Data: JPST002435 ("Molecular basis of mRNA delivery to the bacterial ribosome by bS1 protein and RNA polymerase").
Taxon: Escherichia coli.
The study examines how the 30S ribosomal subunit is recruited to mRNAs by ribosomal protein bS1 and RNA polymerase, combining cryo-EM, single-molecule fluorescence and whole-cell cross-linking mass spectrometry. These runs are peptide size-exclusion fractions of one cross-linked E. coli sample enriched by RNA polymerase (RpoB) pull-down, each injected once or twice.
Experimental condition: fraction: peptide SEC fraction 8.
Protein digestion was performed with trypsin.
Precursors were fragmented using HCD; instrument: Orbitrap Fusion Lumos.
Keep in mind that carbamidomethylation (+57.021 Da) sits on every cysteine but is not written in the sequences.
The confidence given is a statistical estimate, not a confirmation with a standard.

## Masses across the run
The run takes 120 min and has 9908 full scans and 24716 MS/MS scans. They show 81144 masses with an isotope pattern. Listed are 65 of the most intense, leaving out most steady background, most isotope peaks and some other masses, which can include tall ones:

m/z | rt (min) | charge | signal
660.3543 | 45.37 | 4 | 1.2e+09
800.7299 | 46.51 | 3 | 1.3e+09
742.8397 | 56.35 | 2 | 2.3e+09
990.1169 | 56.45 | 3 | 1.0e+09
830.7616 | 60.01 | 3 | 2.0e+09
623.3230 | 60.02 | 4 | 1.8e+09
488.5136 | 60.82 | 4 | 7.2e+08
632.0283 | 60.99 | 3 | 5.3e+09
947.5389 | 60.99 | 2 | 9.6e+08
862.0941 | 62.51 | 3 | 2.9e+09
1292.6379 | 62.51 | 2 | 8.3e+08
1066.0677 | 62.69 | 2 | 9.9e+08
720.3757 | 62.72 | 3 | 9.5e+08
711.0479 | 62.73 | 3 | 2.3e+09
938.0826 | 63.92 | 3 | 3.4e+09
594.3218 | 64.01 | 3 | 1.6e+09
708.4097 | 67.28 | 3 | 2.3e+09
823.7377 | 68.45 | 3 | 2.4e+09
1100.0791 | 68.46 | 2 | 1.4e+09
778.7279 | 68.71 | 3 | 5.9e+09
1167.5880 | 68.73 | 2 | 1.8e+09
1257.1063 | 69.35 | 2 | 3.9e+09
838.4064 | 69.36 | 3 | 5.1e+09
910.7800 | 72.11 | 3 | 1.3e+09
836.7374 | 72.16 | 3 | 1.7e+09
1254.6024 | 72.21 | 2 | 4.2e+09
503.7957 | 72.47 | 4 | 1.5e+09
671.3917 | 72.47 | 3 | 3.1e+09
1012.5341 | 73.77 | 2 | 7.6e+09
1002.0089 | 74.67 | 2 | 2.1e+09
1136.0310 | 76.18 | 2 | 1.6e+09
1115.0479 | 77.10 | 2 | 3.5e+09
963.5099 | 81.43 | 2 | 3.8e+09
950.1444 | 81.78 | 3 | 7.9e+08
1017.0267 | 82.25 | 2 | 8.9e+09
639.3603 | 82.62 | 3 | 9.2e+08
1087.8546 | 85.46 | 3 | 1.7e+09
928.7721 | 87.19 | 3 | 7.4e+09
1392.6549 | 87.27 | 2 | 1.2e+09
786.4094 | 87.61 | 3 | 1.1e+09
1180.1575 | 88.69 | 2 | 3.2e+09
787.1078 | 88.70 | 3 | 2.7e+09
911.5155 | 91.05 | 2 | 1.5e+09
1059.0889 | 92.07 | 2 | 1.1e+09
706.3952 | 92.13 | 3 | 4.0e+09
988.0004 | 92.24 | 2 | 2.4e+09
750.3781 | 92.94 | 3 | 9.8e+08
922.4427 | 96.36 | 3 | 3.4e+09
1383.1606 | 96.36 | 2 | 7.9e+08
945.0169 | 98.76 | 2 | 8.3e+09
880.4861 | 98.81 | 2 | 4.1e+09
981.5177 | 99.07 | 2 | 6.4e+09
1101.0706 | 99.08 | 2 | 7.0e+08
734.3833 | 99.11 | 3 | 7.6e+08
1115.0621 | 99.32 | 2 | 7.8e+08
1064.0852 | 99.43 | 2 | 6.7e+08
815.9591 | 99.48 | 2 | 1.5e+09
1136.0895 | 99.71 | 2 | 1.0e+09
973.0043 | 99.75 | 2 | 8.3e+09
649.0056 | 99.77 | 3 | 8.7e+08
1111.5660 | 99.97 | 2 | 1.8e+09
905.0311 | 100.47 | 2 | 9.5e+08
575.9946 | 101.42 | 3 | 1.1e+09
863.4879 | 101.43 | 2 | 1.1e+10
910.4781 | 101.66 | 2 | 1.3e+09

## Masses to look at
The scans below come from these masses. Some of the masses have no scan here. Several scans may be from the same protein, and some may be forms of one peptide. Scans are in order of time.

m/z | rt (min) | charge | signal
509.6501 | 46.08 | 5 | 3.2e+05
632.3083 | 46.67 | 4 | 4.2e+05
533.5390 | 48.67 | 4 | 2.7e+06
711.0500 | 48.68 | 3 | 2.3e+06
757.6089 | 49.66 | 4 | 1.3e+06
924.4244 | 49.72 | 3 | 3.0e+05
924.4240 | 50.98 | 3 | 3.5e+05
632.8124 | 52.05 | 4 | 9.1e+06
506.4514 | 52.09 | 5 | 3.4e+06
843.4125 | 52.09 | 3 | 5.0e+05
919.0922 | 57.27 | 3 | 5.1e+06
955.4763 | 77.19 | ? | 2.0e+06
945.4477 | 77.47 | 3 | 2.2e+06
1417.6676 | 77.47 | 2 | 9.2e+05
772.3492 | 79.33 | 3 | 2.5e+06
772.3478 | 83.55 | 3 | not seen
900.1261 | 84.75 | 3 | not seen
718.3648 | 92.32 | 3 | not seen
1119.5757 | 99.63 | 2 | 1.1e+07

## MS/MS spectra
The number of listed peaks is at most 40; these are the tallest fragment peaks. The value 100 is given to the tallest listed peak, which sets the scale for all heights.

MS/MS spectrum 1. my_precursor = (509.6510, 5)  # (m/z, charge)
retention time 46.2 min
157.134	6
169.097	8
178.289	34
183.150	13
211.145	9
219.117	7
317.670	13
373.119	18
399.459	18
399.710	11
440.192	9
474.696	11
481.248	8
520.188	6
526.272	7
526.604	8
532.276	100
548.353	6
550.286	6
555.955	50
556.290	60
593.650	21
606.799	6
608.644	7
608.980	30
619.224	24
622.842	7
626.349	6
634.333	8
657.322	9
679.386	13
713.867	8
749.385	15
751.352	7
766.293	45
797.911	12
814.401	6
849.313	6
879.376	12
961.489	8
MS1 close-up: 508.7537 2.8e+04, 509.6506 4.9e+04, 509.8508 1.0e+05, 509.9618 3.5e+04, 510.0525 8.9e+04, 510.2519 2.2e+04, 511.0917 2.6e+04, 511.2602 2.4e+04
Assignments:
751.352 y6
961.489 y8 +PL
481.248 y8^2+
606.799 y10^2+ +HN
657.322 y11^2+ +T
713.867 y12^2+ +I
749.385 y13^2+ +A
797.911 y14^2+ +P
532.276 y14^3+
555.955 y15^3+ +A
593.650 y16^3+ +I
619.224 b5
766.293 b6 +F
879.376 b7 +I
219.117 a2
169.097 AP internal
183.150 PL-28 internal
211.145 PL internal
373.119 PCD internal
520.188 PCDF internal
634.333 PAITHN internal
556.290 y15^3+ 13C
Leading candidate: M(+15.99)VPCDFIAPAITHNPLSDHHQK
Conf.: 0.90
Runners-up: none close

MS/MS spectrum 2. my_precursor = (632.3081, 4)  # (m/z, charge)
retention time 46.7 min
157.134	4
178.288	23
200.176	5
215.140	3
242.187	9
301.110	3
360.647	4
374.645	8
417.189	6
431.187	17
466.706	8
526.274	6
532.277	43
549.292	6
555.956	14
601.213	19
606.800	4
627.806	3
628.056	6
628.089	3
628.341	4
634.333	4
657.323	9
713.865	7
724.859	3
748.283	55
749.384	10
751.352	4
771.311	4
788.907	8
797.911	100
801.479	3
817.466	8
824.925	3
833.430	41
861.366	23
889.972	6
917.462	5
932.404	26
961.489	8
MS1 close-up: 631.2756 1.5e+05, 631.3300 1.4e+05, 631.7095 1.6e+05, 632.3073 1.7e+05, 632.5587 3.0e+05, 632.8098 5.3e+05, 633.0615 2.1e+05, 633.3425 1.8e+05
Relative to scan 1, this peptide measures about 18.02 Da lighter. Shared peaks include scan 1's y8, y10^2+, y11^2+, y12^2+, y13^2+, y14^2+, y14^3+ and y15^3+. Shifted by that mass: scan 1's b5 to 601.213, b6 to 748.283, b7 to 861.366.
Assignments:
549.292 y4
751.352 y6 +SD
961.489 y8 +PL
606.800 y10^2+ +HN
657.323 y11^2+ +T
713.865 y12^2+ +I
749.384 y13^2+ +A
797.911 y14^2+ +P
532.277 y14^3+
833.430 y15^2+ +A
555.956 y15^3+
889.972 y16^2+ +I
601.213 b5
748.283 b6 +F
861.366 b7 +I
932.404 b8 +A
788.907 y14-18^2+
627.806 p-18^4+
628.056 p-17^4+
215.140 IT internal
634.333 PAITHN internal
Leading candidate: M(+15.99)VPCD(-18.01)FIAPAITHNPLSDHHQK
Conf.: 0.85
Runners-up: none of these (0.15)

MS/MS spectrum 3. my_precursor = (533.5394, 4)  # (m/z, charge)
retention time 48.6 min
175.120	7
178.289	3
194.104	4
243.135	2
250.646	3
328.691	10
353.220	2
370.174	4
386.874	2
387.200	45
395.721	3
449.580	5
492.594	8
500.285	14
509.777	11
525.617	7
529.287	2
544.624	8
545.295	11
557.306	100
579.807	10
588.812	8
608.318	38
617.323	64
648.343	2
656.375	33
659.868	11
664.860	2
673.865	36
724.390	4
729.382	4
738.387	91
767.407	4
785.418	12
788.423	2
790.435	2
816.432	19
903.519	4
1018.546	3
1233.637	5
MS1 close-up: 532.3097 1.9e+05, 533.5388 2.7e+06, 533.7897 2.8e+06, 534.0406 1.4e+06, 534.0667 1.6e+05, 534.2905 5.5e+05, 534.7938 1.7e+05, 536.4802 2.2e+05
Assignments:
175.120 y1 +R
387.200 y3 +PD
194.104 y3^2+
500.285 y4 +L
250.646 y4^2+
557.306 y5 +G
656.375 y6 +V
328.691 y6^2+
785.418 y7 +E
790.435 b7
395.721 b7^2+
903.519 b8 +I
1018.546 b9 +D
509.777 b9^2+
545.295 b10^2+ +A
588.812 b11^2+ +S
1233.637 b12 +G
617.323 b12^2+
673.865 b13^2+ +L
449.580 b13^3+
738.387 b14^2+ +E
492.594 b14^3+
525.617 b15^3+ +V
816.432 b16^2+ +G
544.624 b16^3+
370.174 y3-17
767.407 y7-18
579.807 b11-18^2+
608.318 b12-18^2+
664.860 b13-18^2+
729.382 b14-18^2+
529.287 p-17^4+
243.135 LE internal
Leading candidate: ANRPHTLIDASGLEVGLPDR
Conf.: 0.99
Runners-up: none close

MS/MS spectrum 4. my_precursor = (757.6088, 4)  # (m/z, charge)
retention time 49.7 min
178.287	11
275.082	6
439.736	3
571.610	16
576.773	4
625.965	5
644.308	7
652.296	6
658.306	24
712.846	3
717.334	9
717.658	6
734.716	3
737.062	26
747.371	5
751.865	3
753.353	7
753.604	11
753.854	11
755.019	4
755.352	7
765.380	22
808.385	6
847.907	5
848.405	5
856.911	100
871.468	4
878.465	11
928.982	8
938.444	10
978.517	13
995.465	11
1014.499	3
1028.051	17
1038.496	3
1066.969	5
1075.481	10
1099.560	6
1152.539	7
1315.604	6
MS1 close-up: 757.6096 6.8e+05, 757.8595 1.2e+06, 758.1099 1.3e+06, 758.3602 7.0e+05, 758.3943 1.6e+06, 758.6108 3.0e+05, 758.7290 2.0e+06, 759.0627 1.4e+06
Assignments:
1099.560 y11
808.385 y16^2+
856.911 y17^2+ +P
571.610 y17^3+
938.444 y18^2+ +Y
625.965 y18^3+
995.465 y19^2+ +N
1075.481 y20^2+ +C
755.019 y21^3+ +I
652.296 b6
765.380 b7 +I
878.465 b8 +I
439.736 b8^2+
1038.496 b9 +C
1152.539 b10 +N
576.773 b10^2+
1315.604 b11 +Y
658.306 b11^2+
847.907 y17-18^2+
848.405 y17-17^2+
1066.969 y20-17^2+
747.371 b7-18
753.353 p-17^4+
275.082 CN internal
753.604 p-17^4+ 13C
753.854 p-17^4+ 13C2
755.352 y21^3+ 13C
Leading candidate: SGKYDTIICNYPNGDMVGHTGVMEAAVK
Conf.: 0.90
Runners-up: none close

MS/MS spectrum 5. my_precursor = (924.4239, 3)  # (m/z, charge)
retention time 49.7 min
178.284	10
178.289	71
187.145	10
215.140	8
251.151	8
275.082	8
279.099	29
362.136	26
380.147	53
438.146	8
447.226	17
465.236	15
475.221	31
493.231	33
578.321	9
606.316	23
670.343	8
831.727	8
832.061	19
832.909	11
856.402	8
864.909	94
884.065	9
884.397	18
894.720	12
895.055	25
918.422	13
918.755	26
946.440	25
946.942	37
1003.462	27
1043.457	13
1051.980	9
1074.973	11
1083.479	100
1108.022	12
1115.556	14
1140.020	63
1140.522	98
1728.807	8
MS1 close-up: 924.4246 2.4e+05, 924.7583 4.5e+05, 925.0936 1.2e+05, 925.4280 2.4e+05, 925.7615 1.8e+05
Assignments:
1115.556 y11
1728.807 y17
864.909 y17^2+
946.440 y18^2+ +Y
1003.462 y19^2+ +N
1083.479 y20^2+ +C
1140.020 y21^2+ +I
831.727 y23^3+ +TI
279.099 b2 +YD
380.147 b3 +T
493.231 b4 +I
606.316 b5 +I
1043.457 b8 +CNY
832.909 y17-64^2+
856.402 y17-17^2+
1074.973 y20-17^2+
1108.022 y21-64^2+
362.136 b3-18
475.221 b4-18
465.236 a4
578.321 a5
918.422 p-18^3+
918.755 p-17^3+
187.145 TI-28 internal
215.140 TI internal
275.082 CN internal
438.146 CNY internal
832.061 y23^3+ 13C
946.942 y18^2+ 13C
1140.522 y21^2+ 13C
Leading candidate: YDTIICNYPNGDMVGHTGVM(+15.99)EAAVK
Conf.: 0.90
Runners-up: none close

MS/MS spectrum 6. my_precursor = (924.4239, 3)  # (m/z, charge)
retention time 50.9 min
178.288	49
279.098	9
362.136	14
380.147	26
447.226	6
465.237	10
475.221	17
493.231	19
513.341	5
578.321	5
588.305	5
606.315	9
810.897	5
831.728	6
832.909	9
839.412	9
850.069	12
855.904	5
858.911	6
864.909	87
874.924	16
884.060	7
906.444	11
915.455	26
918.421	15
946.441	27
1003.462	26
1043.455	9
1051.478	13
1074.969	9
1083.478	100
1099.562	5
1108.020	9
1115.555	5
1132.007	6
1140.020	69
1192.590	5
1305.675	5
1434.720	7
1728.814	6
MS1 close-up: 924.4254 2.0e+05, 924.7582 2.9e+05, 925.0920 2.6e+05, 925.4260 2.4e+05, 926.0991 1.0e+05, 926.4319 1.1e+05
The same precursor as scan 5. The peaks in common include scan 5's y11, y17, y17^2+, y18^2+, y19^2+, y20^2+, y21^2+ and y23^3+.
Assignments:
1115.555 y11
1728.814 y17
864.909 y17^2+
946.441 y18^2+ +Y
1003.462 y19^2+ +N
1083.478 y20^2+ +C
1140.020 y21^2+ +I
831.728 y23^3+ +TI
279.098 b2 +YD
380.147 b3 +T
493.231 b4 +I
606.315 b5 +I
1043.455 b8 +CNY
832.909 y17-64^2+
855.904 y17-18^2+
1051.478 y20-64^2+
1074.969 y20-17^2+
1108.020 y21-64^2+
362.136 b3-18
475.221 b4-18
588.305 b5-18
465.237 a4
578.321 a5
918.421 p-18^3+
Leading candidate: YDTIICNYPNGDMVGHTGVM(+15.99)EAAVK
Conf.: 0.60
Runners-up: YDTIICNYPNGDM(+15.99)VGHTGVMEAAVK (0.30)

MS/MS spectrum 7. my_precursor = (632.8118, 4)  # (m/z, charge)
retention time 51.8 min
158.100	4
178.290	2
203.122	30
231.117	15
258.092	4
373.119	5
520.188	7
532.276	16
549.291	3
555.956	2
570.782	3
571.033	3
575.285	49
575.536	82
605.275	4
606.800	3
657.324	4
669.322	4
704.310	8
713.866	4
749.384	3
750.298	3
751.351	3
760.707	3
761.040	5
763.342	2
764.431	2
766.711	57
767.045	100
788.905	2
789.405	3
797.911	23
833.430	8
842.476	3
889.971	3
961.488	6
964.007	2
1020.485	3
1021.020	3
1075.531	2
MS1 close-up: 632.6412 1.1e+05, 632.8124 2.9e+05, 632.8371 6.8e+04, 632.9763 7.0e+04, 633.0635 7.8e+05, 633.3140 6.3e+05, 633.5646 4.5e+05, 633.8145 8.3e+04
Compared with scan 1, this peptide measures about 16.00 Da lighter. Shared peaks include that scan's y8, y10^2+, y11^2+, y12^2+, y13^2+, y14^2+, y14^3+ and y15^3+. Moved by the same mass: scan 1's b6 to 750.298.
Assignments:
549.291 y4
751.351 y6 +SD
961.488 y8 +PL
1075.531 y9 +N
606.800 y10^2+ +H
657.324 y11^2+ +T
713.866 y12^2+ +I
749.384 y13^2+ +A
797.911 y14^2+ +P
532.276 y14^3+
833.430 y15^2+ +A
555.956 y15^3+
889.971 y16^2+ +I
1021.020 y18^2+ +DF
766.711 y20^3+ +PC
575.285 y20^4+
231.117 b2 +MV
750.298 b6
788.905 y14-18^2+
789.405 y14-17^2+
203.122 a2
373.119 PCD internal
520.188 PCDF internal
704.310 PCDFIA internal
575.536 y20^4+ 13C
767.045 y20^3+ 13C
Leading candidate: MVPCDFIAPAITHNPLSDHHQK
Conf.: 0.99
Runners-up: none close

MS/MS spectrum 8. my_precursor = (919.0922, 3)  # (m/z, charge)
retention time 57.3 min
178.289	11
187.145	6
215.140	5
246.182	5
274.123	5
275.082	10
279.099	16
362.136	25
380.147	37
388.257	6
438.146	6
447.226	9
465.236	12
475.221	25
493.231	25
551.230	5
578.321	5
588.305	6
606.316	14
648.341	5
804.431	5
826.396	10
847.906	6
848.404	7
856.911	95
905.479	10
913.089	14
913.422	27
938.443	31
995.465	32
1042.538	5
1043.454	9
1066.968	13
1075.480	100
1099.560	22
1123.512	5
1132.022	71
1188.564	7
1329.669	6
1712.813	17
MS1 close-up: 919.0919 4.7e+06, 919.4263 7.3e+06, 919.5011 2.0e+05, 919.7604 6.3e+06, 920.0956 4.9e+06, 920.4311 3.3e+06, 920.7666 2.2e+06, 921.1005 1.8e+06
Against scan 5, the neutral mass is about 16.00 Da lighter. Recurring here: that scan's b2, b3, b4, b5 and b8. Shifted by that mass, divided by the ion's charge: scan 5's y11 to 1099.560, y17 to 1712.813, y17^2+ to 856.911, y18^2+ to 938.443, y19^2+ to 995.465.
Assignments:
246.182 y2 +VK
388.257 y4 +AA
648.341 y6 +ME
804.431 y8 +GV
905.479 y9 +T
1042.538 y10 +H
1099.560 y11 +G
1329.669 y13 +MV
1712.813 y17
856.911 y17^2+
938.443 y18^2+ +Y
995.465 y19^2+ +N
1075.480 y20^2+ +C
1132.022 y21^2+ +I
1188.564 y22^2+ +I
826.396 y23^3+ +T
279.099 b2 +YD
380.147 b3 +T
493.231 b4 +I
606.316 b5 +I
1043.454 b8 +CNY
847.906 y17-18^2+
848.404 y17-17^2+
1066.968 y20-17^2+
1123.512 y21-17^2+
362.136 b3-18
475.221 b4-18
588.305 b5-18
465.236 a4
578.321 a5
913.089 p-18^3+
913.422 p-17^3+
187.145 TI-28 internal
215.140 TI internal
274.123 IC internal
275.082 CN internal
438.146 CNY internal
551.230 ICNY internal
Leading candidate: YDTIICNYPNGDMVGHTGVMEAAVK
Conf.: 0.99
Runners-up: none close

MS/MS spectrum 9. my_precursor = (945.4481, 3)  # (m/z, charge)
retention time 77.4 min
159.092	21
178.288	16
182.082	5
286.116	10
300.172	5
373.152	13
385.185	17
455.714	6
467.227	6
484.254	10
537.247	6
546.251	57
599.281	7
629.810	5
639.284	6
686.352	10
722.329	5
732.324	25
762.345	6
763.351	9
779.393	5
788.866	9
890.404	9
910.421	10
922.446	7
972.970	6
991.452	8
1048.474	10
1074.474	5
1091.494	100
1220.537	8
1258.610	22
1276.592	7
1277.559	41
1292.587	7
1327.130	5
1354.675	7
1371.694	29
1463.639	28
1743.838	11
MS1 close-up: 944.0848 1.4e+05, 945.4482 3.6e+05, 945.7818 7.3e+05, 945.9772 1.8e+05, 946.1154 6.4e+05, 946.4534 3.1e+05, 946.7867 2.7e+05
Assignments:
182.082 y1 +Y
537.247 y4 +HAF
722.329 y6 +GQ
1091.494 y10
546.251 y10^2+
1220.537 y11 +E
1277.559 y12 +G
639.284 y12^2+
1463.639 y13 +W
732.324 y13^2+
788.866 y14^2+ +I
922.446 y17^2+ +GPI
972.970 y18^2+ +T
286.116 b3 +NGN
385.185 b4 +V
484.254 b5 +V
599.281 b6 +D
762.345 b7 +Y
890.404 b8 +Q
991.452 b9 +T
1048.474 b10 +G
1258.610 b12 +PI
1371.694 b13 +I
1743.838 b16 +WGE
1327.130 b25^2+
1074.474 y10-17
467.227 b5-17
1354.675 b13-17
300.172 IW internal
373.152 WGE internal
159.092 imm W
Leading candidate: NGNVVDYQTGPIIWGEPGTNGQHAFY
Conf.: 0.99
Runners-up: none close

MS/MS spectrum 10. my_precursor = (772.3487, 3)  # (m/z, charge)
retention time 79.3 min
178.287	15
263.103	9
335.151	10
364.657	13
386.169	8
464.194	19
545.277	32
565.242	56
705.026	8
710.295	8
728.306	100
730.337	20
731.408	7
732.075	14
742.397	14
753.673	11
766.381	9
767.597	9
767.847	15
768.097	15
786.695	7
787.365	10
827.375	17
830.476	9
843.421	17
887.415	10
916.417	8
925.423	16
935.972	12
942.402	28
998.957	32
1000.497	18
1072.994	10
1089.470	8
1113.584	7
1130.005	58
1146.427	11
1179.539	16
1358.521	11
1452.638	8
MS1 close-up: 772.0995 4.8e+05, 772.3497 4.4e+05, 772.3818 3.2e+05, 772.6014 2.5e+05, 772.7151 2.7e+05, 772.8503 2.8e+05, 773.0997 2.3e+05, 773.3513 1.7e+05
Assignments:
730.337 y5
843.421 y6 +I
386.169 b4
1358.521 b14
Leading candidate: AEGQPDAAMEDGDALIFM(+15.99)NFR via the M+1 peak
Conf.: 0.90
Runners-up: none close

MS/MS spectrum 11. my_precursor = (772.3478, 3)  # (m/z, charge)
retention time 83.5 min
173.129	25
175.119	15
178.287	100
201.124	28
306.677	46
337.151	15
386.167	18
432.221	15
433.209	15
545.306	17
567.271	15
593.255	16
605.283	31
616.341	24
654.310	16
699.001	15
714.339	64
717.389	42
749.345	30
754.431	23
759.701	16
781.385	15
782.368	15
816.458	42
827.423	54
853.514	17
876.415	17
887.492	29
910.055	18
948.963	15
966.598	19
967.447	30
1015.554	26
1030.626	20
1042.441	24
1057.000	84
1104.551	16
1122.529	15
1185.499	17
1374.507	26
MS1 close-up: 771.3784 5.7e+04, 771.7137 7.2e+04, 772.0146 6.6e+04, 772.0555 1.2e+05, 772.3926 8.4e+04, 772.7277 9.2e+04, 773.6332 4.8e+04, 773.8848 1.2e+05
Assignments:
175.119 y1 +R
567.271 y4 +MNF
714.339 y5 +F
827.423 y6 +I
386.167 b4
1374.507 b14
Leading candidate: AEGQPDAAM(+15.99)EDGDALIFMNFR via the M+1 peak
Conf.: 0.90
Runners-up: none close

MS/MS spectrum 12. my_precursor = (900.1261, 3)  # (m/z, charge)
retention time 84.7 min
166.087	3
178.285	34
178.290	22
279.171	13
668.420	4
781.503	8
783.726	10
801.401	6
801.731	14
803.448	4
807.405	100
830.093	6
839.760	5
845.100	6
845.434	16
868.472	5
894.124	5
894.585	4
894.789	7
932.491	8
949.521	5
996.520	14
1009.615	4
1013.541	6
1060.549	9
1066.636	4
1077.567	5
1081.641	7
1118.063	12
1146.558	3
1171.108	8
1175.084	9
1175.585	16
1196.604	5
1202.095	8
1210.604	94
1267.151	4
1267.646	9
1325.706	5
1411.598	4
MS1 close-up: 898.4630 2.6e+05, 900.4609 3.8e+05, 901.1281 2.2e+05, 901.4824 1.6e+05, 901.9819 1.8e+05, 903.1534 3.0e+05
Assignments:
166.087 y1 +F
279.171 y2 +I
668.420 b6
781.503 b7 +I
894.585 b8 +L
1009.615 b9 +D
1066.636 b10 +G
803.448 b14^2+
932.491 b16^2+ +EE
996.520 b17^2+ +Q
1060.549 b18^2+ +Q
1118.063 b19^2+ +D
1175.084 b20^2+ +N
1210.604 b21^2+ +A
1267.151 b22^2+ +I
1202.095 b21-17^2+
894.124 p-18^3+
1175.585 b20^2+ 13C
1267.646 b22^2+ 13C
Leading candidate: KPMVLVILDGYGYREEQQDNAIF
Conf.: 0.99
Runners-up: none close

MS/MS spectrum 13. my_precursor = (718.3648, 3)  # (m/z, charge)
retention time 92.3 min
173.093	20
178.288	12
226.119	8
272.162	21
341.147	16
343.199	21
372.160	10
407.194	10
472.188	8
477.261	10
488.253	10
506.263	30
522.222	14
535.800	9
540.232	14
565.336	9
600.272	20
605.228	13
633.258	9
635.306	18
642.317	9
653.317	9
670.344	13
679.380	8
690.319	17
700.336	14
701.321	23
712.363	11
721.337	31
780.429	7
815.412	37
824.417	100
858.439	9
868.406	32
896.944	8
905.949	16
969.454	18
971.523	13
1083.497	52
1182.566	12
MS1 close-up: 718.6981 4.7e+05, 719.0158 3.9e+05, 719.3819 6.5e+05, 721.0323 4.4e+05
Assignments:
721.337 y6
868.406 y7 +F
969.454 y8 +T
1083.497 y9 +N
1182.566 y10 +V
824.417 y15^2+
905.949 y16^2+ +Y
173.093 b2 +TA
272.162 b3 +V
343.199 b4 +A
506.263 b5 +Y
858.439 b9
971.523 b10 +L
815.412 y15-18^2+
896.944 y16-18^2+
488.253 b5-18
712.363 p-18^3+
565.336 PPASLV internal
Leading candidate: TAVAYPPASLVNTFGEWMAK
Conf.: 0.99
Runners-up: none close

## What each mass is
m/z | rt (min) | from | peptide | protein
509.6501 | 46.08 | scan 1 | M(+15.99)VPCDFIAPAITHNPLSDHHQK | pgi
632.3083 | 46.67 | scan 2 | M(+15.99)VPCD(-18.01)FIAPAITHNPLSDHHQK | pgi
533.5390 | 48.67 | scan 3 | ANRPHTLIDASGLEVGLPDR | gpmI
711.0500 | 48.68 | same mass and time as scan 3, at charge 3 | ANRPHTLIDASGLEVGLPDR | gpmI
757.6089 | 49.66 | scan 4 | SGKYDTIICNYPNGDMVGHTGVMEAAVK | gpmI
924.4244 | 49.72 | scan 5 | YDTIICNYPNGDMVGHTGVM(+15.99)EAAVK | gpmI
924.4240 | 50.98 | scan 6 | YDTIICNYPNGDMVGHTGVM(+15.99)EAAVK (site uncertain) | gpmI
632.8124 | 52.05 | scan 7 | MVPCDFIAPAITHNPLSDHHQK | pgi
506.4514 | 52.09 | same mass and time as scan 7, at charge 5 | MVPCDFIAPAITHNPLSDHHQK | pgi
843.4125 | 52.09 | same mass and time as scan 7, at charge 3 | MVPCDFIAPAITHNPLSDHHQK | pgi
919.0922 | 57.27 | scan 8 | YDTIICNYPNGDMVGHTGVMEAAVK | gpmI
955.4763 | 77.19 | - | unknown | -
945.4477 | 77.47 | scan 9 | NGNVVDYQTGPIIWGEPGTNGQHAFY | pgi
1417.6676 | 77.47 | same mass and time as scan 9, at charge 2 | NGNVVDYQTGPIIWGEPGTNGQHAFY | pgi
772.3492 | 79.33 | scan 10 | AEGQPDAAMEDGDALIFM(+15.99)NFR via the M+1 peak | gpmI
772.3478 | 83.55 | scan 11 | AEGQPDAAM(+15.99)EDGDALIFMNFR via the M+1 peak | gpmI
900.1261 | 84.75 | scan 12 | KPMVLVILDGYGYREEQQDNAIF | gpmI
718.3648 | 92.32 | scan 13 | TAVAYPPASLVNTFGEWMAK | gpmI
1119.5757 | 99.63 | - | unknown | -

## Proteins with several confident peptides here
- Scans 1, 2, 7 and 9: 2 peptides of Glucose-6-phosphate isomerase (pgi, P0A6T2). These scans cover residues 364-389 and 398-419 of its 549 residues.
- Scans 3, 4, 5, 6, 8, 10, 11, 12 and 13: 6 peptides of 2,3-bisphosphoglycerate-independent phosphoglycerate mutase (gpmI, Q8XDE9). These scans cover residues 6-28, 40-59, 243-263, 304-323 and 389-416 of its 514 residues.